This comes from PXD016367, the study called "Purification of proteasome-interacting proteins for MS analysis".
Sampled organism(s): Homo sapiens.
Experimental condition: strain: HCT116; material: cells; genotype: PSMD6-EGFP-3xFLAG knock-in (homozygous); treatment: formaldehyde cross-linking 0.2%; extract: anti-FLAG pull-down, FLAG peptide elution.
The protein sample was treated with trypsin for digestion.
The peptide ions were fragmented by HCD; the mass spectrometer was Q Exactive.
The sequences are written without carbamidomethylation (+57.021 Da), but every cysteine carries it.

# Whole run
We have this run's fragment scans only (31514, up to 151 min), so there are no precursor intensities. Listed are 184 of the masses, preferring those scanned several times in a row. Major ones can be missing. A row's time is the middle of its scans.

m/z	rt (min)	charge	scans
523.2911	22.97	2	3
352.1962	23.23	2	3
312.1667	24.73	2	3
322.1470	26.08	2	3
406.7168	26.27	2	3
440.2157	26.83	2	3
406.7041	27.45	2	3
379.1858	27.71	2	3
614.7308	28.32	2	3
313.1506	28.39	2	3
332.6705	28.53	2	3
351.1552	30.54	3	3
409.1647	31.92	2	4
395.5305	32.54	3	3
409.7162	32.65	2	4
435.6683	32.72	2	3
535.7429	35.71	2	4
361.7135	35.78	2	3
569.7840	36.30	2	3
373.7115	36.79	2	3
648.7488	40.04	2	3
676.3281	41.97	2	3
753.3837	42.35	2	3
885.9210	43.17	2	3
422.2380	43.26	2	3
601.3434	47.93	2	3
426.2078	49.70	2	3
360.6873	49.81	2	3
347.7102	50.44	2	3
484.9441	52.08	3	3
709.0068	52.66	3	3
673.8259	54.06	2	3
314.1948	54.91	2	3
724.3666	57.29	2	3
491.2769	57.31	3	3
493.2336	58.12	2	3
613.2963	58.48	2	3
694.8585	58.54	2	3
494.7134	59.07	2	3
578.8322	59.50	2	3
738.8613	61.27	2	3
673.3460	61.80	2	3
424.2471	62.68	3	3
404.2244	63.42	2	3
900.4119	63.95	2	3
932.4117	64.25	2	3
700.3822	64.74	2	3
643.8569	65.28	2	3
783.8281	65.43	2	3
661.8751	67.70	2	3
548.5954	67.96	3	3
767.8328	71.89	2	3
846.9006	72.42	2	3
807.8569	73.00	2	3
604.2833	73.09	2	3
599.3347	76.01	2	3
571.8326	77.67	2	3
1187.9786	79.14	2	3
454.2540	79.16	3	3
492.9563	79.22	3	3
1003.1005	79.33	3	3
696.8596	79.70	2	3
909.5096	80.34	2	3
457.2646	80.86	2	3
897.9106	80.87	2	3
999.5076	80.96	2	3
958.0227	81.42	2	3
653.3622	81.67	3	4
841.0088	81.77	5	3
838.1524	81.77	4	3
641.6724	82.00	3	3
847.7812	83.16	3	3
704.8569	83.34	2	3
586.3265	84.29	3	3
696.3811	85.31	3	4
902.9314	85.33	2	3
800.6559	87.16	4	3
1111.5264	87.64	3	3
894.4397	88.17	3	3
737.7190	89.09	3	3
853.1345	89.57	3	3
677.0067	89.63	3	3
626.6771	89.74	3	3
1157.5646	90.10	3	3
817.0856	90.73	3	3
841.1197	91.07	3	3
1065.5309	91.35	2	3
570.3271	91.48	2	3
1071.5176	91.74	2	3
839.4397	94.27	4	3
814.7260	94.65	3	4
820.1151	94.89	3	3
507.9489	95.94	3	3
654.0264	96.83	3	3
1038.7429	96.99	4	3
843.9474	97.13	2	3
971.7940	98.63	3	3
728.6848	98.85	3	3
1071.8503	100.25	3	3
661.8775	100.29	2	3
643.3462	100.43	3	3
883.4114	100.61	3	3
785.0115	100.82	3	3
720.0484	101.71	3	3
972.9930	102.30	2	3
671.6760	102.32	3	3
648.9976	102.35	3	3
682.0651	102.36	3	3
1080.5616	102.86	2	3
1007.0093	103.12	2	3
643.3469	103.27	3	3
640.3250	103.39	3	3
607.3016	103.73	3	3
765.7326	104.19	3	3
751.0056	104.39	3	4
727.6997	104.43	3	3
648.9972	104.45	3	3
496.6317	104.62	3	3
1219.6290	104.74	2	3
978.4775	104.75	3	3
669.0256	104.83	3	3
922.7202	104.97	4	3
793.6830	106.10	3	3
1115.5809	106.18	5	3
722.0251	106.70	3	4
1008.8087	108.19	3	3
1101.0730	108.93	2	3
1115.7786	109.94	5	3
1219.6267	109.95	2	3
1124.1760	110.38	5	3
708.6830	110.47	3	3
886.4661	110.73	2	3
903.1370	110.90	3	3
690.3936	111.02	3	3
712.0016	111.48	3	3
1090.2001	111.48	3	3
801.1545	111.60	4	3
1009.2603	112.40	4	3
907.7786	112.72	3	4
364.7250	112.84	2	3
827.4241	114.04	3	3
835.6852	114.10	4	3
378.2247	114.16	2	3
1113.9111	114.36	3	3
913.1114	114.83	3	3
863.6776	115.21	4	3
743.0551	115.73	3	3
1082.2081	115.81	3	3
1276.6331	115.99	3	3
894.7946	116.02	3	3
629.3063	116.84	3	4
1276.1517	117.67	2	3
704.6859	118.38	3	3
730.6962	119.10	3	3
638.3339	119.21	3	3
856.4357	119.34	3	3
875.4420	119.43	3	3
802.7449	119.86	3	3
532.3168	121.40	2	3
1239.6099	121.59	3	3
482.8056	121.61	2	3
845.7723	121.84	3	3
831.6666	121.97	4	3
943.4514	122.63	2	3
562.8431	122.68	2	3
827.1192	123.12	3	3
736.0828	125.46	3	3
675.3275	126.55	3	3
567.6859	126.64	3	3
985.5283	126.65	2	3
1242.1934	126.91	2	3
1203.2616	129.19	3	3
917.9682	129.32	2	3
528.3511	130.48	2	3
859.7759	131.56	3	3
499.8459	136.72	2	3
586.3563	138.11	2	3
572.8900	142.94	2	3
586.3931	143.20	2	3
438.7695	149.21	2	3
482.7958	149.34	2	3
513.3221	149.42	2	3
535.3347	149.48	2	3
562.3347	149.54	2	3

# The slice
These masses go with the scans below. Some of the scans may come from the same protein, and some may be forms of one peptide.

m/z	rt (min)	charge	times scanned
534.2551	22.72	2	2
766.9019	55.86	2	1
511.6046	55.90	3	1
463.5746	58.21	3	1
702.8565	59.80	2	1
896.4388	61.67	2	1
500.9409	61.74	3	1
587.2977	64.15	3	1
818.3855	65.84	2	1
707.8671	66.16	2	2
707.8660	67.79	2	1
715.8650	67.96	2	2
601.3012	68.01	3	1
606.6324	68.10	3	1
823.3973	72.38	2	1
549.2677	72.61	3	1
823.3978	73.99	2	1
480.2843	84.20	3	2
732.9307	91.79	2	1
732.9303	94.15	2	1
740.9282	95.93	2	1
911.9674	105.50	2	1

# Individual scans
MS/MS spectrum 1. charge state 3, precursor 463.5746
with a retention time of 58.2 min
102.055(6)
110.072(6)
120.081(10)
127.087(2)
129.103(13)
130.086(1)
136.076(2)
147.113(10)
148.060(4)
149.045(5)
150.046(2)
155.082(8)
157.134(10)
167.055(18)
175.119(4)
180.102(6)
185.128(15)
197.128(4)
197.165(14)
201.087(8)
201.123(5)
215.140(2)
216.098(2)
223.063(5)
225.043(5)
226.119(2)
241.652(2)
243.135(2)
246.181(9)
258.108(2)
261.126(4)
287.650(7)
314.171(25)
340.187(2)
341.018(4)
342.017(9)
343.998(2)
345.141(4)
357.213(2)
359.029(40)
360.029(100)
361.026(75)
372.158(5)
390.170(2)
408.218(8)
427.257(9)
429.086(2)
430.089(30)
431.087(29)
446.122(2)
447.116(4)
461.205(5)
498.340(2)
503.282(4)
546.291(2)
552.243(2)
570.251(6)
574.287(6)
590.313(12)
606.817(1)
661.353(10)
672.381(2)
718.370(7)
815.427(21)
Peak identities: [(102.055, "imm E"), (129.103, "y1-H2O+"), (130.086, "y1-NH3+"), (147.113, "y1+"), (157.134, "a2+"), (185.128, "b2+"), (216.098, "internal-GAS"), (226.119, "internal-PGA"), (246.181, "y2+"), (258.108, "internal-GAE"), (314.171, "b3+"), (345.141, "internal-SGAE"), (357.213, "y3-H2O+"), (372.158, "internal-ELM(+15.99)-H2O"), (390.170, "internal-ELM(+15.99)"), (408.218, "y9++"), (427.257, "b4+"), (461.205, "internal-AELM(+15.99)"), (503.282, "y5+"), (546.291, "a5+"), (574.287, "b5+"), (590.313, "y6+"), (661.353, "y7+"), (718.370, "y8+"), (815.427, "y9+")]
Interpretation: IAELM(+15.99)PGASGAEVK, confident

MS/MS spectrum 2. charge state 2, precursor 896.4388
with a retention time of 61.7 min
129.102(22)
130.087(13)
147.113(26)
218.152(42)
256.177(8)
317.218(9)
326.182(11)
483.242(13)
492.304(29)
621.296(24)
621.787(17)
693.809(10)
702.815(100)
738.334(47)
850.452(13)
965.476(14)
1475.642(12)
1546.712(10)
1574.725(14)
Peak identities: [(129.102, "y1-H2O+"), (130.087, "y1-NH3+"), (147.113, "y1+"), (218.152, "y2+"), (256.177, "b2+"), (317.218, "y3+"), (483.242, "b8++"), (492.304, "b4+"), (621.296, "b10++"), (693.809, "b11-H2O++"), (702.815, "b11++"), (738.334, "b12++"), (850.452, "b7+"), (965.476, "b8+"), (1475.642, "b12+"), (1574.725, "b13+")]
Interpretation: RVHVTQEDFEM(+31.99)AVAK, fairly confident

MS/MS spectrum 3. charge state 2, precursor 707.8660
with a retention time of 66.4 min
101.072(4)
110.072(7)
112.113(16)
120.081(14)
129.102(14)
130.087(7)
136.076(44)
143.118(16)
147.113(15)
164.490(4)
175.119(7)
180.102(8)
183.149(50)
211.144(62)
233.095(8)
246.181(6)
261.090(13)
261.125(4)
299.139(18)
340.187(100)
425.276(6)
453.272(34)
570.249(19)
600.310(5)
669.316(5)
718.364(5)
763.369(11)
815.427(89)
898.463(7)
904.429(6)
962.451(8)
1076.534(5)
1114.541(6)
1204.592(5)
Against scan 1, this peptide measures about 26.02 Da heavier. Shared peaks include that scan's y1+, y2+, y8+ and y9+. Shifted by that mass: that scan's b2+ to 211.144, b3+ to 340.187, b4+ to 453.272, b5+ to 600.310.
Peak identities: [(112.113, "a1+"), (129.102, "y1-H2O+"), (130.087, "y1-NH3+"), (147.113, "y1+"), (183.149, "a2+"), (211.144, "b2+"), (246.181, "y2+"), (261.125, "internal-LM(+15.99)"), (340.187, "b3+"), (425.276, "a4+"), (453.272, "b4+"), (600.310, "b5+"), (718.364, "y8+"), (815.427, "y9+"), (898.463, "y10-CH4SO+"), (962.451, "y10+"), (1204.592, "y12+")]
Interpretation: (+26.02)-IAELM(+15.99)PGASGAEVK, fairly confident

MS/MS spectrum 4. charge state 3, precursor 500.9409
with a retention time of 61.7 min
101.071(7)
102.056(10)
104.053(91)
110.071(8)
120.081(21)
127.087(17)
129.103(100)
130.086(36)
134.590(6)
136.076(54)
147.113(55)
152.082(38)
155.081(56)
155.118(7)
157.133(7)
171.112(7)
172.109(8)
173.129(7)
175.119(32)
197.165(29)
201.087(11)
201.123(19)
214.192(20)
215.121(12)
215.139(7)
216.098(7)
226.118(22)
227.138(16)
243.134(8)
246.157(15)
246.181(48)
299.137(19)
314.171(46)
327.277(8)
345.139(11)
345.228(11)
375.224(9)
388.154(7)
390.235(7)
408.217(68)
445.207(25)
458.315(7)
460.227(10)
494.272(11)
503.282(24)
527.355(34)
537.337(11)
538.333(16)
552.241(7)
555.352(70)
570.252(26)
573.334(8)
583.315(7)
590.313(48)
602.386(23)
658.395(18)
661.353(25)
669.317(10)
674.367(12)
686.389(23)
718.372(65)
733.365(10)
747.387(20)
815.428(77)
Relative to scan 1, this peptide measures about 112.10 Da heavier. The peaks in common include that scan's y1+, y2+, y5+, y6+, y7+, y8+, y9+ and y9++. Moved by the same mass: that scan's b5+ to 686.389 (b6+ here).
Peak identities: [(102.056, "imm E"), (104.053, "imm M"), (127.087, "internal-PG-CO"), (129.103, "y1-H2O+"), (130.086, "y1-NH3+"), (147.113, "y1+"), (155.081, "internal-PG"), (201.087, "internal-AE"), (214.192, "a2+"), (215.121, "y4-NH3++"), (215.139, "internal-EL-CO"), (216.098, "internal-GAS"), (226.118, "internal-PGA"), (243.134, "internal-EL"), (246.181, "y2+"), (314.171, "internal-IAE"), (345.139, "internal-SGAE"), (375.224, "y3+"), (408.217, "y9++"), (503.282, "y5+"), (527.355, "a5+"), (537.337, "b5-H2O+"), (555.352, "b5+"), (590.313, "y6+"), (658.395, "a6+"), (661.353, "y7+"), (686.389, "b6+"), (718.372, "y8+"), (815.428, "y9+")]
Interpretation: KIAELMPGASGAEVK, confident

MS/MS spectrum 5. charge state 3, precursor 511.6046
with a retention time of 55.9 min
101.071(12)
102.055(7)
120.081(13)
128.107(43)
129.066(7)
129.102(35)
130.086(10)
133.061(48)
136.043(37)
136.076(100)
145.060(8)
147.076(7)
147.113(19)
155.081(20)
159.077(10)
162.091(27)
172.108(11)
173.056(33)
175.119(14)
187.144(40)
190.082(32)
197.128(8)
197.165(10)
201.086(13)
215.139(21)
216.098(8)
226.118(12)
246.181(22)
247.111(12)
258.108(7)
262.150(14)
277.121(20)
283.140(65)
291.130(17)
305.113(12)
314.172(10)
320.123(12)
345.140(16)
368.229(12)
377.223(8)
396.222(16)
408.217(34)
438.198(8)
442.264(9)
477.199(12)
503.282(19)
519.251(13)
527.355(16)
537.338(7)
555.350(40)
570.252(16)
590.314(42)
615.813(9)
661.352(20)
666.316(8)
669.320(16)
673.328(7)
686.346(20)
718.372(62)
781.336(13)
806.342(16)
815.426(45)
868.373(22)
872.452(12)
Compared with scan 4, this peptide measures about 31.99 Da heavier. Recurring here: that scan's b5+, y1+, y2+, y5+, y6+ and y7+.
Peak identities: [(102.055, "imm E"), (129.102, "y1-H2O+"), (130.086, "y1-NH3+"), (147.113, "y1+"), (216.098, "internal-GAS"), (226.118, "internal-PGA"), (246.181, "y2+"), (258.108, "internal-GAE"), (314.172, "internal-IAE"), (345.140, "internal-SGAE"), (408.217, "b7++"), (442.264, "b4+"), (477.199, "internal-AELM(+31.99)"), (503.282, "y5+"), (527.355, "a5+"), (537.338, "b5-H2O+"), (555.350, "b5+"), (590.314, "y6+"), (661.352, "y7+"), (815.426, "b7+"), (872.452, "b8+")]
Interpretation: KIAELM(+31.99)PGASGAEVK, fairly confident

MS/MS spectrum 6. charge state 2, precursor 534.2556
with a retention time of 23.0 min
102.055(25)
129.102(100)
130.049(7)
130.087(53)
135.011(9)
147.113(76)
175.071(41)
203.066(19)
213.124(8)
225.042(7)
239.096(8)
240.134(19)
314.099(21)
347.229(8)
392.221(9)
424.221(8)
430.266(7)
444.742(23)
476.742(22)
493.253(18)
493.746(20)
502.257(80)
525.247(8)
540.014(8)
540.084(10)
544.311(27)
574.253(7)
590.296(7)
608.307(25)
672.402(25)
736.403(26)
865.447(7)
Peak identities: [(102.055, "imm E"), (129.102, "y1-H2O+"), (130.087, "y1-NH3+"), (147.113, "y1+"), (175.071, "a2+"), (203.066, "b2+"), (314.099, "b3-H2O+"), (347.229, "y3+"), (424.221, "y7-H2O++"), (430.266, "y4-CH4SO+"), (444.742, "y8-CH4SO++"), (476.742, "y8++"), (502.257, "precursor-CH4SO++"), (525.247, "precursor-H2O++"), (544.311, "y5-CH4SO+"), (574.253, "b5+"), (590.296, "y5-H2O+"), (608.307, "y5+"), (672.402, "y6-CH4SO+"), (736.403, "y6+"), (865.447, "y7+")]
Interpretation: DSEKNM(+15.99)SIK, confident

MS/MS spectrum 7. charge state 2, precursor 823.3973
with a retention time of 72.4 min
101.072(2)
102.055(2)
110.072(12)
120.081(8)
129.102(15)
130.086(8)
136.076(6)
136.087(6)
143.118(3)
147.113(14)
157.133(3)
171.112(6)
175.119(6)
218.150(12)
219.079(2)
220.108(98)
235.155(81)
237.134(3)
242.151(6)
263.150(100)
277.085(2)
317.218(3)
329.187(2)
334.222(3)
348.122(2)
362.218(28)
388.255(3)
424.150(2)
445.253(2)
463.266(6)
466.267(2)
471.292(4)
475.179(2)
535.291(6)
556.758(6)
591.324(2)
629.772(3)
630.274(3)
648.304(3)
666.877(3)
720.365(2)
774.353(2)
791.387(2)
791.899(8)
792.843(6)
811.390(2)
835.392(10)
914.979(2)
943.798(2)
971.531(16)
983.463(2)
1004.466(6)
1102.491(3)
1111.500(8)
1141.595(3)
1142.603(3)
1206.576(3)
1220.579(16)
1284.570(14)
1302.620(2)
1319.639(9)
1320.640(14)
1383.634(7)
Against scan 2, the neutral mass is about 146.08 Da lighter. Recurring here: scan 2's y1+, y2+ and y3+. Shifted by that mass, divided by the ion's charge: that scan's b11++ to 629.772 (b10++ here).
Peak identities: [(101.072, "imm Q"), (102.055, "imm E"), (110.072, "imm H"), (120.081, "imm F"), (129.102, "y1-H2O+"), (130.086, "y1-NH3+"), (143.118, "internal-AV-CO"), (147.113, "y1+"), (171.112, "internal-AV"), (218.150, "y2+"), (219.079, "internal-M(+15.99)A"), (235.155, "a2+"), (237.134, "internal-HV"), (242.151, "internal-AVA"), (263.150, "b2+"), (277.085, "internal-EM(+15.99)"), (317.218, "y3+"), (334.222, "a3+"), (348.122, "internal-EM(+15.99)A"), (362.218, "b3+"), (388.255, "y4+"), (424.150, "internal-FEM(+15.99)"), (445.253, "b4-H2O+"), (463.266, "b4+"), (471.292, "y5-CH4SO+"), (535.291, "y5+"), (591.324, "b5+"), (629.772, "b10++"), (630.274, "b10++ M+1"), (720.365, "b6+"), (835.392, "b7+"), (1111.500, "b9+"), (1220.579, "y11-CH4SO+"), (1284.570, "y11+"), (1319.639, "y12-CH4SO+"), (1320.640, "y12-CH4SO+ M+1"), (1383.634, "y12+")]
Interpretation: (+26.02)-VHVTQEDFEM(+15.99)AVAK, fairly confident

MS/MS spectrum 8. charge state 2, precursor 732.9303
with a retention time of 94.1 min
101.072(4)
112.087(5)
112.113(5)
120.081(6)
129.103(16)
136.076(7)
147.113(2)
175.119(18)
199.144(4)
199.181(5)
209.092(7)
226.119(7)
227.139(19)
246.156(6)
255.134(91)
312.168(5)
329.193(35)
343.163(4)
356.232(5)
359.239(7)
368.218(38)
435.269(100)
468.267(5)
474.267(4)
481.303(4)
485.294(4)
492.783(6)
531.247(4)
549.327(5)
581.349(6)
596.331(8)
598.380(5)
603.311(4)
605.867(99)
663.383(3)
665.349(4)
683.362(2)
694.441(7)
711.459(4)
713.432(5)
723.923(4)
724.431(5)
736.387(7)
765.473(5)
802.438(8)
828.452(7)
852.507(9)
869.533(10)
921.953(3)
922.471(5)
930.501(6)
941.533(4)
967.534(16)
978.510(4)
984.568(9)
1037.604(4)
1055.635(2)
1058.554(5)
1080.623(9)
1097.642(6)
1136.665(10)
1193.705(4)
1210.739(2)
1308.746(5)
Peak identities: [(112.087, "imm R-NH3"), (112.113, "a1+"), (175.119, "y1+"), (227.139, "a2+"), (255.134, "b2+"), (312.168, "y3-NH3+"), (329.193, "y3+"), (356.232, "y6++"), (368.218, "b3+"), (435.269, "y8++"), (468.267, "y4-NH3+"), (481.303, "b4+"), (485.294, "y4+"), (492.783, "y9++"), (549.327, "y10++"), (581.349, "y5-NH3+"), (596.331, "b5+"), (598.380, "y5+"), (605.867, "y11++"), (663.383, "y12++"), (665.349, "b6-H2O+"), (683.362, "b6+"), (694.441, "y6-NH3+"), (711.459, "y6+"), (723.923, "precursor-H2O++"), (736.387, "b7-H2O+"), (765.473, "y7-NH3+"), (852.507, "y8-NH3+"), (869.533, "y8+"), (967.534, "y9-NH3+"), (984.568, "y9+"), (1080.623, "y10-NH3+"), (1097.642, "y10+"), (1136.665, "b10+"), (1193.705, "y11-NH3+")]
Interpretation: (+26.02)-IDILDSALLRPGR, fairly confident

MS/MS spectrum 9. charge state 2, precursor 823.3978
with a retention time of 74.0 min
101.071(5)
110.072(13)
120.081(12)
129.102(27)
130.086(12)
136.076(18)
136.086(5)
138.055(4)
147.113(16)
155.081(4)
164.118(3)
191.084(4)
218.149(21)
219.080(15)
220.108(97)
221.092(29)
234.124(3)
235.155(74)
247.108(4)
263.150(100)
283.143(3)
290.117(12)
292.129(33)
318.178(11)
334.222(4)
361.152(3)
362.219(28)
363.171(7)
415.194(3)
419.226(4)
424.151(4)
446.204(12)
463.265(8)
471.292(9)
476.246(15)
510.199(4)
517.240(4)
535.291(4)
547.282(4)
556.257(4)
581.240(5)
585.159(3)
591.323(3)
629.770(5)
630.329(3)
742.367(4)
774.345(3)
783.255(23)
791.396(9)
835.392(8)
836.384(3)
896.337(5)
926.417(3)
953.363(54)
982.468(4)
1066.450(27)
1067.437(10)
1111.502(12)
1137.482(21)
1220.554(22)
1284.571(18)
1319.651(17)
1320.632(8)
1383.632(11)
Same precursor as scan 7, but 2 min later. Recurring here: that scan's b7+, b9+, b10++, y1+, y2+, y5+, y11+ and y12+.
Peak identities: [(101.071, "imm Q"), (110.072, "imm H"), (120.081, "imm F"), (129.102, "y1-H2O+"), (130.086, "y1-NH3+"), (147.113, "y1+"), (218.149, "y2+"), (235.155, "a2+"), (263.150, "b2+"), (334.222, "a3+"), (362.219, "b3+"), (424.151, "internal-FEM(+15.99)"), (463.265, "b4+"), (471.292, "y5-CH4SO+"), (535.291, "y5+"), (556.257, "b9++"), (591.323, "b5+"), (629.770, "b10++"), (791.396, "precursor-CH4SO++"), (835.392, "b7+"), (926.417, "y8+"), (982.468, "b8+"), (1111.502, "b9+"), (1284.571, "y11+"), (1319.651, "y12-CH4SO+"), (1383.632, "y12+")]
Interpretation: (+26.02)-VHVTQEDFEM(+15.99)AVAK, fairly confident

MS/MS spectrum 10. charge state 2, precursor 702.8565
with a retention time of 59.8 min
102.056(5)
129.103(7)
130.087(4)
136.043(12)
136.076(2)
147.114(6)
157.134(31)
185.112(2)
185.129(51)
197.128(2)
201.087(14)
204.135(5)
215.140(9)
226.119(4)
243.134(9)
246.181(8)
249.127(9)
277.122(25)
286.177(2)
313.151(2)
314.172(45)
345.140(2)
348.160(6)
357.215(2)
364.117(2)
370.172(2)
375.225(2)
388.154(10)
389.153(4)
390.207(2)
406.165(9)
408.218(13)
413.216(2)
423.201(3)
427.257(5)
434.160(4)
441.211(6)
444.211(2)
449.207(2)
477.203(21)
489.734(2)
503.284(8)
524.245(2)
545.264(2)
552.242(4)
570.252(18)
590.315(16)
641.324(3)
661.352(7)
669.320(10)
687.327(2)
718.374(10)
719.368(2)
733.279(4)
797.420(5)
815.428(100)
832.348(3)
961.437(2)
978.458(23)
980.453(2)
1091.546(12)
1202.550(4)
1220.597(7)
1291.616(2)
Compared with scan 5, the neutral mass is about 128.09 Da lighter. Recurring here: that scan's y1+, y2+, y5+, y6+ and y7+. Moved by the same mass: that scan's b4+ to 314.172 (b3+ here), b5+ to 427.257 (b4+ here).
Peak identities: [(102.056, "imm E"), (129.103, "y1-H2O+"), (130.087, "y1-NH3+"), (147.114, "y1+"), (157.134, "a2+"), (185.129, "b2+"), (201.087, "internal-AE"), (215.140, "internal-EL-CO"), (226.119, "internal-PGA"), (243.134, "internal-EL"), (246.181, "y2+"), (249.127, "internal-LM(+31.99)-CO"), (277.122, "internal-LM(+31.99)"), (286.177, "a3+"), (313.151, "internal-PGAS"), (314.172, "b3+"), (345.140, "internal-SGAE"), (357.215, "y3-H2O+"), (370.172, "internal-PGASG"), (375.225, "y3+"), (388.154, "internal-ELM(+31.99)-H2O"), (389.153, "internal-M(+31.99)PGA"), (406.165, "internal-ELM(+31.99)"), (408.218, "y9++"), (427.257, "b4+"), (441.211, "internal-PGASGA"), (477.203, "internal-AELM(+31.99)"), (489.734, "y10++"), (503.284, "y5+"), (590.315, "y6+"), (661.352, "y7+"), (718.374, "y8+"), (797.420, "y9-H2O+"), (815.428, "y9+"), (961.437, "y10-NH3+"), (978.458, "y10+"), (1091.546, "y11+"), (1220.597, "y12+"), (1291.616, "y13+")]
Interpretation: IAELM(+31.99)PGASGAEVK, fairly confident

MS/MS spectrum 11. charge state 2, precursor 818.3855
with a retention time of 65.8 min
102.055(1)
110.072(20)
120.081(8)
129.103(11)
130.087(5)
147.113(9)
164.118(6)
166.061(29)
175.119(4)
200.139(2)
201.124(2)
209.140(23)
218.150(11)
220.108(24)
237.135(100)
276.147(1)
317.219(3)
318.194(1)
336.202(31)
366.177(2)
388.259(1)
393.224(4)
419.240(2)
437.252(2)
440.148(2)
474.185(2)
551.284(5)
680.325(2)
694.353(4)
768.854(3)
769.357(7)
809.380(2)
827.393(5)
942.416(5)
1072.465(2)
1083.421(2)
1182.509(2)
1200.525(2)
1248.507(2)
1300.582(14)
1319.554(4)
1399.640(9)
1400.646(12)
Against scan 2, this peptide measures about 156.11 Da lighter. The peaks in common include that scan's y1+, y2+ and y3+. Shifted by that mass: scan 2's b4+ to 336.202 (b3+ here), b7+ to 694.353 (b6+ here), b8+ to 809.380 (b7+ here), b12+ to 1319.554 (b11+ here).
Peak identities: [(102.055, "imm E"), (110.072, "imm H"), (120.081, "imm F"), (129.103, "y1-H2O+"), (130.087, "y1-NH3+"), (147.113, "y1+"), (200.139, "y2-H2O+"), (201.124, "y2-NH3+"), (209.140, "a2+"), (218.150, "y2+"), (237.135, "b2+"), (317.219, "y3+"), (318.194, "b3-H2O+"), (336.202, "b3+"), (388.259, "y4+"), (419.240, "b4-H2O+"), (437.252, "b4+"), (440.148, "internal-FEM(+31.99)"), (474.185, "internal-TQED"), (551.284, "y5+"), (680.325, "y6+"), (694.353, "b6+"), (768.854, "y13++"), (809.380, "b7+"), (827.393, "y7+"), (942.416, "y8+"), (1182.509, "y10-NH3+"), (1248.507, "b10+"), (1300.582, "y11+"), (1319.554, "b11+"), (1399.640, "y12+"), (1400.646, "y12+ M+1")]
Interpretation: VHVTQEDFEM(+31.99)AVAK, fairly confident

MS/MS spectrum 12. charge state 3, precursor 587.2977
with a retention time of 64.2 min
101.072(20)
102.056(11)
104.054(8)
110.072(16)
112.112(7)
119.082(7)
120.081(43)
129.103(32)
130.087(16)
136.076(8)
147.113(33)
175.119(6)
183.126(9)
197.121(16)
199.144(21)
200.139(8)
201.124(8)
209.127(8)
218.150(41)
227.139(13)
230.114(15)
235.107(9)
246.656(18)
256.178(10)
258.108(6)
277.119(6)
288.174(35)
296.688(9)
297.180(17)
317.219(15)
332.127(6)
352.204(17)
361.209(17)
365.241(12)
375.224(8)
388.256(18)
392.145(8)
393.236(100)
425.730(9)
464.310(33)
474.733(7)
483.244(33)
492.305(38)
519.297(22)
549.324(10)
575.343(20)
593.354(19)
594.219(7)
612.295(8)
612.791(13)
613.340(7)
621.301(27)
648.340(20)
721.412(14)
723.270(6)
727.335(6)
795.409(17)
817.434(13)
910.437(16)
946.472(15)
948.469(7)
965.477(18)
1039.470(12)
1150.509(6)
Compared with scan 2, the neutral mass is about 31.99 Da lighter. Recurring here: that scan's b2+, b4+, b8+, b8++, b10++, y1+, y2+ and y3+.
Peak identities: [(101.072, "imm Q"), (102.056, "imm E"), (104.054, "imm M"), (110.072, "imm H"), (120.081, "b2-NH3++"), (129.103, "y1-H2O+"), (130.087, "y1-NH3+"), (147.113, "y1+"), (197.121, "b3++"), (200.139, "y2-H2O+"), (201.124, "y2-NH3+"), (218.150, "y2+"), (230.114, "internal-TQ"), (246.656, "b4++"), (256.178, "b2+"), (258.108, "internal-QE"), (277.119, "internal-FE"), (288.174, "b5-H2O++"), (297.180, "b5++"), (317.219, "y3+"), (332.127, "internal-EMA"), (352.204, "b6-H2O++"), (361.209, "b6++"), (365.241, "a3+"), (375.224, "b3-H2O+"), (388.256, "y4+"), (392.145, "internal-EDF"), (393.236, "b3+"), (425.730, "b7++"), (464.310, "a4+"), (474.733, "b8-NH3++"), (483.244, "b8++"), (492.305, "b4+"), (519.297, "y5+"), (575.343, "b5-H2O+"), (593.354, "b5+"), (612.295, "b10-H2O++"), (612.791, "b10-NH3++"), (621.301, "b10++"), (648.340, "y6+"), (721.412, "b6+"), (795.409, "y7+"), (910.437, "y8+"), (965.477, "b8+"), (1039.470, "y9+"), (1150.509, "y10-NH3+")]
Interpretation: RVHVTQEDFEMAVAK, confident

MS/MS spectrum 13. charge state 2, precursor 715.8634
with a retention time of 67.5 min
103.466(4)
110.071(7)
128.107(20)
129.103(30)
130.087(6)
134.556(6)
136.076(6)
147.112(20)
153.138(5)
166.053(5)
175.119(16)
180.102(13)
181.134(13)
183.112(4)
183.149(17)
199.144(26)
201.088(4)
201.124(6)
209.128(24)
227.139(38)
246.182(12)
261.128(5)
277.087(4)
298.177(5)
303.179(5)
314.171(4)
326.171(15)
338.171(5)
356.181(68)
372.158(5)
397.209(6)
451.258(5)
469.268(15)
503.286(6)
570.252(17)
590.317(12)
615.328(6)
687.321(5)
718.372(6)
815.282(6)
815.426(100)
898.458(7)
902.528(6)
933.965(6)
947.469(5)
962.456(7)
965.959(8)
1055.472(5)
Relative to scan 1, the neutral mass is about 42.01 Da heavier. Shared peaks include that scan's y1+, y2+, y5+, y6+, y8+ and y9+. Moved by the same mass: scan 1's b2+ to 227.139, b3+ to 356.181, b4+ to 469.268.
Peak identities: [(128.107, "a1+"), (129.103, "y1-H2O+"), (130.087, "y1-NH3+"), (147.112, "y1+"), (199.144, "a2+"), (201.088, "internal-AE"), (209.128, "b2-H2O+"), (227.139, "b2+"), (246.182, "y2+"), (261.128, "internal-LM(+15.99)"), (314.171, "internal-AEL"), (338.171, "b3-H2O+"), (356.181, "b3+"), (451.258, "b4-H2O+"), (469.268, "b4+"), (503.286, "y5+"), (590.317, "y6+"), (718.372, "y8+"), (815.426, "y9+"), (898.458, "y10-CH4SO+"), (962.456, "y10+")]
Interpretation: (+42.01)-IAELM(+15.99)PGASGAEVK, fairly confident

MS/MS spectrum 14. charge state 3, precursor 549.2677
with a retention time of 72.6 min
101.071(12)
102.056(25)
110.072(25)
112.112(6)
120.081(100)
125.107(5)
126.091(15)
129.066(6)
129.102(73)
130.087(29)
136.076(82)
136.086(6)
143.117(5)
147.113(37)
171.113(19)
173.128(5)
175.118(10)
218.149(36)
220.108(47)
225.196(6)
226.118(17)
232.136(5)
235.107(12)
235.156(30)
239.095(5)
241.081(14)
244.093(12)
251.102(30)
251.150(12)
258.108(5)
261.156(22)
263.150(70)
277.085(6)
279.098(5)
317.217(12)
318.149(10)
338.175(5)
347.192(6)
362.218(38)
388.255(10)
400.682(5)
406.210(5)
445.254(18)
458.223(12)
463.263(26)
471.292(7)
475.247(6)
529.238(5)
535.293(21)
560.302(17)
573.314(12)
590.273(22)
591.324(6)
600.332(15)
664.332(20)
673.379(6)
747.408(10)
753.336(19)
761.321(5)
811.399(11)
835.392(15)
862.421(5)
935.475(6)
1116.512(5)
The same neutral mass as scan 9, at another charge. The peaks in common include scan 9's b2+, b3+, b4+, b5+, b7+, y1+, y2+ and y5+.
Peak identities: [(101.071, "imm Q"), (102.056, "imm E"), (110.072, "imm H"), (120.081, "imm F"), (126.091, "b1+"), (129.102, "y1-H2O+"), (130.087, "y1-NH3+"), (143.117, "internal-AV-CO"), (147.113, "y1+"), (171.113, "internal-AV"), (218.149, "y2+"), (232.136, "b4++"), (235.156, "a2+"), (258.108, "internal-QE"), (263.150, "b2+"), (277.085, "internal-EM(+15.99)"), (317.217, "y3+"), (318.149, "internal-M(+15.99)AV"), (362.218, "b3+"), (388.255, "y4+"), (445.254, "b4-H2O+"), (458.223, "internal-VTQE"), (463.263, "b4+"), (471.292, "y5-CH4SO+"), (535.293, "y5+"), (573.314, "b5-H2O+"), (591.324, "b5+"), (600.332, "y6-CH4SO+"), (664.332, "y6+"), (811.399, "y7+"), (835.392, "b7+")]
Interpretation: (+26.02)-VHVTQEDFEM(+15.99)AVAK, fairly confident

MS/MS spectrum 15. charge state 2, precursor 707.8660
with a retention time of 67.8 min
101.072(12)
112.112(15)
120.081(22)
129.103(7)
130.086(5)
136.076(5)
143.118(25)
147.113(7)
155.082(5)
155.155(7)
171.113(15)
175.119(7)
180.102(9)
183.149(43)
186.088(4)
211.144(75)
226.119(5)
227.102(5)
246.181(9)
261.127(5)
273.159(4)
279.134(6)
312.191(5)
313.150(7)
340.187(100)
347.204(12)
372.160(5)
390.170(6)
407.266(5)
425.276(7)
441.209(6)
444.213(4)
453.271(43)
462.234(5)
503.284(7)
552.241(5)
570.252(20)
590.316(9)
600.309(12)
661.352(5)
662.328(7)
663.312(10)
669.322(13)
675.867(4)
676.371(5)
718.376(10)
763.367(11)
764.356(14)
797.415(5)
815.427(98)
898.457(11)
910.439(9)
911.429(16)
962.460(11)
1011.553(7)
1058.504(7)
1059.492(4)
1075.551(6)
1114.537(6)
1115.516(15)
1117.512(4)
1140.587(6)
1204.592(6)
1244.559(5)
The same precursor as scan 3. Recurring here: that scan's b4+, b5+, y1+, y2+, y8+, y9+, y10+ and y12+.
Peak identities: [(112.112, "a1+"), (129.103, "y1-H2O+"), (130.086, "y1-NH3+"), (147.113, "y1+"), (155.082, "internal-PG"), (183.149, "a2+"), (211.144, "b2+"), (226.119, "internal-PGA"), (246.181, "y2+"), (261.127, "internal-LM(+15.99)"), (312.191, "a3+"), (313.150, "internal-PGAS"), (340.187, "b3+"), (372.160, "internal-ELM(+15.99)-H2O"), (390.170, "internal-ELM(+15.99)"), (425.276, "a4+"), (441.209, "internal-PGASGA"), (453.271, "b4+"), (503.284, "y5+"), (590.316, "y6+"), (600.309, "b5+"), (661.352, "y7+"), (675.867, "precursor-CH4SO++"), (676.371, "precursor-CH4SO++ M+1"), (718.376, "y8+"), (797.415, "y9-H2O+"), (815.427, "y9+"), (962.460, "y10+"), (1011.553, "y11-CH4SO+"), (1075.551, "y11+"), (1140.587, "y12-CH4SO+"), (1204.592, "y12+")]
Interpretation: (+26.02)-IAELM(+15.99)PGASGAEVK, fairly confident

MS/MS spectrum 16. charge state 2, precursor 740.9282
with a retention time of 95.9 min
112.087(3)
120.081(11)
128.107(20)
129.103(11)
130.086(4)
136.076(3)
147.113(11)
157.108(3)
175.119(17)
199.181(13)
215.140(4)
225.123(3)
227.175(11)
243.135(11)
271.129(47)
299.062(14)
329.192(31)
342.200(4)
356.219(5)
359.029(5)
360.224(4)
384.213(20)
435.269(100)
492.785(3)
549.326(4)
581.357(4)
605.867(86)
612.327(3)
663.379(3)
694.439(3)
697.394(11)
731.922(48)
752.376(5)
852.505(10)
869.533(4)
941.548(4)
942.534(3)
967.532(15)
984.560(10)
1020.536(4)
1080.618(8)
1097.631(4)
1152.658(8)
Compared with scan 8, this peptide measures about 16.00 Da heavier. The peaks in common include scan 8's y3+, y8+, y8++, y9+, y9++, y10++, y11++ and y12++. Shifted by that mass: that scan's b2+ to 271.129, b3+ to 384.213, b5+ to 612.327, b10+ to 1152.658.
Peak identities: [(112.087, "imm R-NH3"), (128.107, "a1+"), (157.108, "y1-H2O+"), (175.119, "y1+"), (199.181, "internal-IL-CO"), (227.175, "internal-IL"), (243.135, "a2+"), (271.129, "b2+"), (329.192, "y3+"), (342.200, "internal-DIL"), (356.219, "a3+"), (384.213, "b3+"), (435.269, "y8++"), (492.785, "y9++"), (549.326, "y10++"), (581.357, "y5-NH3+"), (605.867, "y11++"), (612.327, "b5+"), (663.379, "y12++"), (694.439, "y6-NH3+"), (731.922, "precursor-H2O++"), (752.376, "b7-H2O+"), (852.505, "y8-NH3+"), (869.533, "y8+"), (967.532, "y9-NH3+"), (984.560, "y9+"), (1080.618, "y10-NH3+"), (1152.658, "b10+")]
Interpretation: (+42.01)-IDILDSALLRPGR, fairly confident

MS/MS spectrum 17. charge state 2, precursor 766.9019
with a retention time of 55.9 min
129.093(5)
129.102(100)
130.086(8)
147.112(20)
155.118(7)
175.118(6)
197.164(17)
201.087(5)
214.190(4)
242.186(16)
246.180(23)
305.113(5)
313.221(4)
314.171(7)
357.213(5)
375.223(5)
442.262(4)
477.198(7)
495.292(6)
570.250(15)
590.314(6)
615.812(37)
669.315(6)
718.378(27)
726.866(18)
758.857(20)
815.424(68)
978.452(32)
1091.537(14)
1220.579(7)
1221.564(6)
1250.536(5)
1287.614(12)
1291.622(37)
Same neutral mass as scan 5, at another charge and at about the same time. The peaks in common include scan 5's b4+, b7+, y1+, y2+ and y6+.
Peak identities: [(129.102, "y1-H2O+"), (130.086, "y1-NH3+"), (147.112, "y1+"), (201.087, "internal-AE"), (214.190, "a2+"), (242.186, "b2+"), (246.180, "y2+"), (313.221, "b3+"), (314.171, "internal-IAE"), (357.213, "y3-H2O+"), (375.223, "y3+"), (442.262, "b4+"), (477.198, "internal-AELM(+31.99)"), (590.314, "y6+"), (718.378, "b6+"), (815.424, "b7+"), (978.452, "y10+"), (1091.537, "y11+"), (1220.579, "y12+"), (1287.614, "b13+"), (1291.622, "y13+")]
Interpretation: KIAELM(+31.99)PGASGAEVK, fairly confident

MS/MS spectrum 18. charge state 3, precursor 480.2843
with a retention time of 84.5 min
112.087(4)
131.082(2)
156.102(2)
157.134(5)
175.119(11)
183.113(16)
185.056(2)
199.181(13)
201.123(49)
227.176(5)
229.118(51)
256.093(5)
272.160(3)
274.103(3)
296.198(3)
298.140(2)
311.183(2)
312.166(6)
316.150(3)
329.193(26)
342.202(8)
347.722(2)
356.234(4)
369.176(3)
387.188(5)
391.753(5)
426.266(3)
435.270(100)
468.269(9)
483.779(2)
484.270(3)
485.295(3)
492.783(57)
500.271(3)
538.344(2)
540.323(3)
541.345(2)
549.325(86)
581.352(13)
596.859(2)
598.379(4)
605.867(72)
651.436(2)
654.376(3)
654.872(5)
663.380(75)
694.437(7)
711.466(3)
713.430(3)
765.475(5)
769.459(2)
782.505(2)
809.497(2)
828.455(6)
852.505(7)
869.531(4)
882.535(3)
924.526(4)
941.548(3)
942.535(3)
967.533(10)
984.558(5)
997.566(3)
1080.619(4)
Relative to scan 8, the neutral mass is about 26.01 Da lighter. The peaks in common include that scan's y6++, y8+, y8++, y9+, y9++, y10++, y11++ and y12++. Shifted by that mass: scan 8's b2+ to 229.118, b3+ to 342.202.
Peak identities: [(112.087, "imm R-NH3"), (175.119, "y1+"), (199.181, "internal-IL-CO"), (201.123, "a2+"), (227.176, "internal-IL"), (229.118, "b2+"), (256.093, "internal-DSA-H2O"), (272.160, "internal-SAL"), (274.103, "internal-DSA"), (298.140, "internal-LDS-H2O"), (311.183, "y3-H2O+"), (312.166, "y3-NH3+"), (316.150, "internal-LDS"), (329.193, "y3+"), (342.202, "b3+"), (347.722, "y6-NH3++"), (356.234, "y6++"), (387.188, "internal-LDSA"), (391.753, "y7++"), (426.266, "y8-H2O++"), (435.270, "y8++"), (468.269, "y4-NH3+"), (483.779, "y9-H2O++"), (484.270, "y9-NH3++"), (485.295, "y4+"), (492.783, "y9++"), (540.323, "y10-H2O++"), (549.325, "y10++"), (581.352, "y5-NH3+"), (596.859, "y11-H2O++"), (598.379, "y5+"), (605.867, "y11++"), (654.376, "y12-H2O++"), (654.872, "y12-NH3++"), (663.380, "y12++"), (694.437, "y6-NH3+"), (711.466, "y6+"), (765.475, "y7-NH3+"), (782.505, "y7+"), (852.505, "y8-NH3+"), (869.531, "y8+"), (967.533, "y9-NH3+"), (984.558, "y9+"), (1080.619, "y10-NH3+")]
Interpretation: IDILDSALLRPGR, confident

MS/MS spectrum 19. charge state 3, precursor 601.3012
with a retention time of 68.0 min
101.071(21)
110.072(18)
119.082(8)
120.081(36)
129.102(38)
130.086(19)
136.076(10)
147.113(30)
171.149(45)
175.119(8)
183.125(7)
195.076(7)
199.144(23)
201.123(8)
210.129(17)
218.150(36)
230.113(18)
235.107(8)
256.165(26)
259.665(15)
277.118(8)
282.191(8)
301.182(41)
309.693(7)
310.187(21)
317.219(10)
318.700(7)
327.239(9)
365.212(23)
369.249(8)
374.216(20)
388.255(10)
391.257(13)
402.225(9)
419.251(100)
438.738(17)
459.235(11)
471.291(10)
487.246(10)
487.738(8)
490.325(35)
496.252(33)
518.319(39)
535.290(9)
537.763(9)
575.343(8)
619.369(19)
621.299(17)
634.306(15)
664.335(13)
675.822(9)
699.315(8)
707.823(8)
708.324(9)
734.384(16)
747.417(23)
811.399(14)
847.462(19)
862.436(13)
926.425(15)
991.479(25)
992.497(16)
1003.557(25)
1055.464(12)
Compared with scan 14, the neutral mass is about 156.10 Da heavier. The peaks in common include scan 14's y1+, y2+, y3+, y4+, y5+, y6+ and y7+. Moved by the same mass, divided by the ion's charge: scan 14's b1+ to 282.191 (b2+ here), b2+ to 419.251 (b3+ here), b3+ to 518.319 (b4+ here), b4+ to 619.369 (b5+ here), b4++ to 310.187 (b5++ here).
Peak identities: [(101.071, "imm Q"), (110.072, "imm H"), (120.081, "imm F"), (129.102, "y1-H2O+"), (130.086, "y1-NH3+"), (147.113, "y1+"), (183.125, "b1+"), (201.123, "y2-NH3+"), (210.129, "b3++"), (218.150, "y2+"), (230.113, "internal-TQ"), (259.665, "b4++"), (277.118, "internal-FE"), (282.191, "b2+"), (301.182, "b5-H2O++"), (310.187, "b5++"), (317.219, "y3+"), (365.212, "b6-H2O++"), (374.216, "b6++"), (388.255, "y4+"), (391.257, "a3+"), (402.225, "b3-NH3+"), (419.251, "b3+"), (438.738, "b7++"), (471.291, "y5-CH4SO+"), (487.246, "b8-H2O++"), (487.738, "b8-NH3++"), (490.325, "a4+"), (496.252, "b8++"), (518.319, "b4+"), (535.290, "y5+"), (619.369, "b5+"), (634.306, "b10++"), (664.335, "y6+"), (699.315, "b11-NH3++"), (707.823, "b11++"), (708.324, "b11++ M+1"), (747.417, "b6+"), (811.399, "y7+"), (862.436, "y8-CH4SO+"), (926.425, "y8+"), (991.479, "y9-CH4SO+"), (1055.464, "y9+")]
Interpretation: (+26.02)-RVHVTQEDFEM(+15.99)AVAK, fairly confident

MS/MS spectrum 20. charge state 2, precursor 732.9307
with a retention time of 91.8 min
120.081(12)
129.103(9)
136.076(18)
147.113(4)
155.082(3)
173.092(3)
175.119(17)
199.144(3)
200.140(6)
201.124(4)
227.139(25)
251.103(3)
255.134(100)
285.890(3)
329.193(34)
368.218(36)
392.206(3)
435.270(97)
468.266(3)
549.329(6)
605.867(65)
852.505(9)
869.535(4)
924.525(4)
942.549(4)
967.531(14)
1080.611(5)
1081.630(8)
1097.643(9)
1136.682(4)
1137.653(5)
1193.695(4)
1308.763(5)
Peak identities: [(155.082, "internal-PG"), (175.119, "y1+"), (227.139, "a2+"), (255.134, "b2+"), (329.193, "y3+"), (368.218, "b3+"), (435.270, "y8++"), (468.266, "y4-NH3+"), (549.329, "y10++"), (605.867, "y11++"), (852.505, "y8-NH3+"), (869.535, "y8+"), (967.531, "y9-NH3+"), (1080.611, "y10-NH3+"), (1097.643, "y10+"), (1193.695, "y11-NH3+")]
Interpretation: (+26.02)-IDILDSALLRPGR, tentative

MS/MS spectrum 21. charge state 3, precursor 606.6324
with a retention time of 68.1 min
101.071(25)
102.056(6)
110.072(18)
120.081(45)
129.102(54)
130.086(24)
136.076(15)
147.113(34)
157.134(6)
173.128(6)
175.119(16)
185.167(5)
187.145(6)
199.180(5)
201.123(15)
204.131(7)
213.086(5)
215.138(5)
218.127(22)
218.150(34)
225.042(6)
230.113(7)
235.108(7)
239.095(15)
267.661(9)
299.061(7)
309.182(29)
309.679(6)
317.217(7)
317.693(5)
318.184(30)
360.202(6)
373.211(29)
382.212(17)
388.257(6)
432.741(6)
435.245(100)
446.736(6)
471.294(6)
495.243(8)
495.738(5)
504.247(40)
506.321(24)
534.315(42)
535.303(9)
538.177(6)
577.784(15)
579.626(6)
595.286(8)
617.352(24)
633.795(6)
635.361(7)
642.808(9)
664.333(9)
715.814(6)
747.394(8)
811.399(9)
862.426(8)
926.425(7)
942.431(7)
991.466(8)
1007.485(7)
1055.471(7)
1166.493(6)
Compared with scan 19, the neutral mass is about 15.99 Da heavier. The peaks in common include that scan's y1+, y2+, y3+, y4+, y6+, y7+, y8+ and y9+. Shifted by that mass, divided by the ion's charge: scan 19's b3+ to 435.245, b3++ to 218.127, b4+ to 534.315, b4++ to 267.661, b5+ to 635.361.
Peak identities: [(101.071, "imm Q"), (102.056, "imm E"), (110.072, "imm H"), (120.081, "imm F"), (129.102, "y1-H2O+"), (130.086, "y1-NH3+"), (147.113, "y1+"), (201.123, "y2-NH3+"), (218.127, "b3++"), (218.150, "y2+"), (230.113, "internal-TQ"), (267.661, "b4++"), (309.182, "b5-H2O++"), (317.217, "y3+"), (318.184, "b5++"), (373.211, "b6-H2O++"), (382.212, "b6++"), (388.257, "y4+"), (435.245, "b3+"), (446.736, "b7++"), (471.294, "y5-CH4SO+"), (495.243, "b8-H2O++"), (495.738, "b8-NH3++"), (504.247, "b8++"), (506.321, "a4+"), (534.315, "b4+"), (577.784, "b9++"), (617.352, "b5-H2O+"), (633.795, "b10-NH3++"), (635.361, "b5+"), (664.333, "y6+"), (715.814, "b11++"), (811.399, "y7+"), (862.426, "y8-CH4SO+"), (926.425, "y8+"), (991.466, "y9-CH4SO+"), (1007.485, "b8+"), (1055.471, "y9+"), (1166.493, "y10-NH3+")]
Interpretation: (+42.01)-RVHVTQEDFEM(+15.99)AVAK, fairly confident

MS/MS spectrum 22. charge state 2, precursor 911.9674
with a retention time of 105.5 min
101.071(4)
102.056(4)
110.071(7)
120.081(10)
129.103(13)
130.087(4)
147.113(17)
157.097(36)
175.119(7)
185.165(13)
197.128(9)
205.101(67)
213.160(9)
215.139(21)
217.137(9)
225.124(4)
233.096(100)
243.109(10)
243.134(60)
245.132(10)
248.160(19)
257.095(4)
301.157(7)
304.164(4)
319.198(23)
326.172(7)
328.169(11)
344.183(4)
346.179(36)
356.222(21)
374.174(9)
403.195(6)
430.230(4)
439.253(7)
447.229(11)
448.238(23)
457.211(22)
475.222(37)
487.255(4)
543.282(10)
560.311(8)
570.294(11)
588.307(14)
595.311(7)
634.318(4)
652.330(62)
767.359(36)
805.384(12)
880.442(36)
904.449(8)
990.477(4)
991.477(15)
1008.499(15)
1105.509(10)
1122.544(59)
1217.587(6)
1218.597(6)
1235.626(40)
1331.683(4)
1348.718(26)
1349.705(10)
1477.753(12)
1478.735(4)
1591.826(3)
Peak identities: [(101.071, "imm Q"), (102.056, "imm E"), (120.081, "imm F"), (129.103, "y1-H2O+"), (130.087, "y1-NH3+"), (147.113, "y1+"), (205.101, "a2+"), (215.139, "internal-LE-CO"), (217.137, "internal-ML-CO"), (225.124, "internal-LE-H2O"), (233.096, "b2+"), (243.109, "internal-NQ"), (243.134, "internal-LE"), (245.132, "internal-ML"), (248.160, "y2+"), (319.198, "y3+"), (328.169, "b3-H2O+"), (346.179, "b3+"), (374.174, "internal-MLE"), (430.230, "y4-H2O+"), (447.229, "a4+"), (448.238, "y4+"), (457.211, "b4-H2O+"), (475.222, "b4+"), (487.255, "internal-MLEL"), (560.311, "a5+"), (570.294, "b5-H2O+"), (588.307, "b5+"), (595.311, "y5+"), (634.318, "y6-H2O+"), (652.330, "y6+"), (767.359, "y7+"), (880.442, "y8+"), (991.477, "y9-NH3+"), (1008.499, "y9+"), (1105.509, "y10-NH3+"), (1122.544, "y10+"), (1218.597, "y11-NH3+"), (1235.626, "y11+"), (1331.683, "y12-NH3+"), (1348.718, "y12+"), (1477.753, "y13+")]
Interpretation: TMLELLNQLDGFEATK, confident

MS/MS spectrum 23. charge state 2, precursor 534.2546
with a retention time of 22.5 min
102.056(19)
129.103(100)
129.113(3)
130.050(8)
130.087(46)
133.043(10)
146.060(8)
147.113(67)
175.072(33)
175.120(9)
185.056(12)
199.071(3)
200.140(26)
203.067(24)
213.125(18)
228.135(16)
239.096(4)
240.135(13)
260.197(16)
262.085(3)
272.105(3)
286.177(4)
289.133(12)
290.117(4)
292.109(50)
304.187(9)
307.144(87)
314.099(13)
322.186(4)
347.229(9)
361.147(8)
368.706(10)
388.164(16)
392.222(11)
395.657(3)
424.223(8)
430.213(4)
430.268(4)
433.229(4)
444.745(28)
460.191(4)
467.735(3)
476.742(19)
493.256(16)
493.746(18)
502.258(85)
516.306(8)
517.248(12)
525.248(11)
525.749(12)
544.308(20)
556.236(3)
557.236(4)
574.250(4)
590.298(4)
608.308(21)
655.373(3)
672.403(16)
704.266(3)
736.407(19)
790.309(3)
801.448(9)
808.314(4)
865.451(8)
Same precursor as scan 6. The peaks in common include scan 6's b2+, b5+, y1+, y3+, y5+, y6+, y7+ and y8++.
Peak identities: [(102.056, "imm E"), (129.103, "y1-H2O+"), (130.087, "y1-NH3+"), (147.113, "y1+"), (175.072, "a2+"), (185.056, "b2-H2O+"), (203.067, "b2+"), (260.197, "y2+"), (314.099, "b3-H2O+"), (347.229, "y3+"), (361.147, "b6++"), (368.706, "y6++"), (395.657, "b7-H2O++"), (424.223, "y7-H2O++"), (430.268, "y4-CH4SO+"), (433.229, "y7++"), (444.745, "y8-CH4SO++"), (467.735, "y8-H2O++"), (476.742, "y8++"), (502.258, "precursor-CH4SO++"), (525.248, "precursor-H2O++"), (525.749, "precursor-NH3++"), (544.308, "y5-CH4SO+"), (556.236, "b5-H2O+"), (574.250, "b5+"), (590.298, "y5-H2O+"), (608.308, "y5+"), (672.403, "y6-CH4SO+"), (704.266, "b6-NH3+"), (736.407, "y6+"), (790.309, "b7-H2O+"), (801.448, "y7-CH4SO+"), (808.314, "b7+"), (865.451, "y7+")]
Interpretation: DSEKNM(+15.99)SIK, confident

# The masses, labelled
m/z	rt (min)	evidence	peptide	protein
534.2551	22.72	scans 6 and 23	DSEKNM(+15.99)SIK	PSMC5
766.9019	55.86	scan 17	KIAELM(+31.99)PGASGAEVK	PSMC5
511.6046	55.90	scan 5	KIAELM(+31.99)PGASGAEVK	PSMC5
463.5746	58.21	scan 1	IAELM(+15.99)PGASGAEVK	PSMC5
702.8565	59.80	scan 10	IAELM(+31.99)PGASGAEVK	PSMC5
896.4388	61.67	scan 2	RVHVTQEDFEM(+31.99)AVAK	PSMC5
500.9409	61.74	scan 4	KIAELMPGASGAEVK	PSMC5
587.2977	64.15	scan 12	RVHVTQEDFEMAVAK	PSMC5
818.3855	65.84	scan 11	VHVTQEDFEM(+31.99)AVAK	PSMC5
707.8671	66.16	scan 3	(+26.02)-IAELM(+15.99)PGASGAEVK	PSMC5
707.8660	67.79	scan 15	(+26.02)-IAELM(+15.99)PGASGAEVK	PSMC5
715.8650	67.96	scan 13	(+42.01)-IAELM(+15.99)PGASGAEVK	PSMC5
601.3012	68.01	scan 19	(+26.02)-RVHVTQEDFEM(+15.99)AVAK	PSMC5
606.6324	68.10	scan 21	(+42.01)-RVHVTQEDFEM(+15.99)AVAK	PSMC5
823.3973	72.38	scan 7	(+26.02)-VHVTQEDFEM(+15.99)AVAK	PSMC5
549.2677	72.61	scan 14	(+26.02)-VHVTQEDFEM(+15.99)AVAK	PSMC5
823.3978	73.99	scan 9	(+26.02)-VHVTQEDFEM(+15.99)AVAK	PSMC5
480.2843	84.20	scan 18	IDILDSALLRPGR	PSMC5
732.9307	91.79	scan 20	(+26.02)-IDILDSALLRPGR (only a guess)	PSMC5, if the peptide is right
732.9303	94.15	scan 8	(+26.02)-IDILDSALLRPGR	PSMC5
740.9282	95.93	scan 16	(+42.01)-IDILDSALLRPGR	PSMC5
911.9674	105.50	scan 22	TMLELLNQLDGFEATK	PSMC5

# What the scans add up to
- Scans 1, 2, 3, 4, 5, 6, 7, 8, 9, 10, 11, 12, 13, 14, 15, 16, 17, 18, 19, 21, 22 and 23: 7 peptides of 26S proteasome regulatory subunit 8 (PSMC5, P62195). These scans cover residues 272-287, 298-310, 346-360, 375-389 and 394-402 of its 406 residues. Scan 20 may belong here too.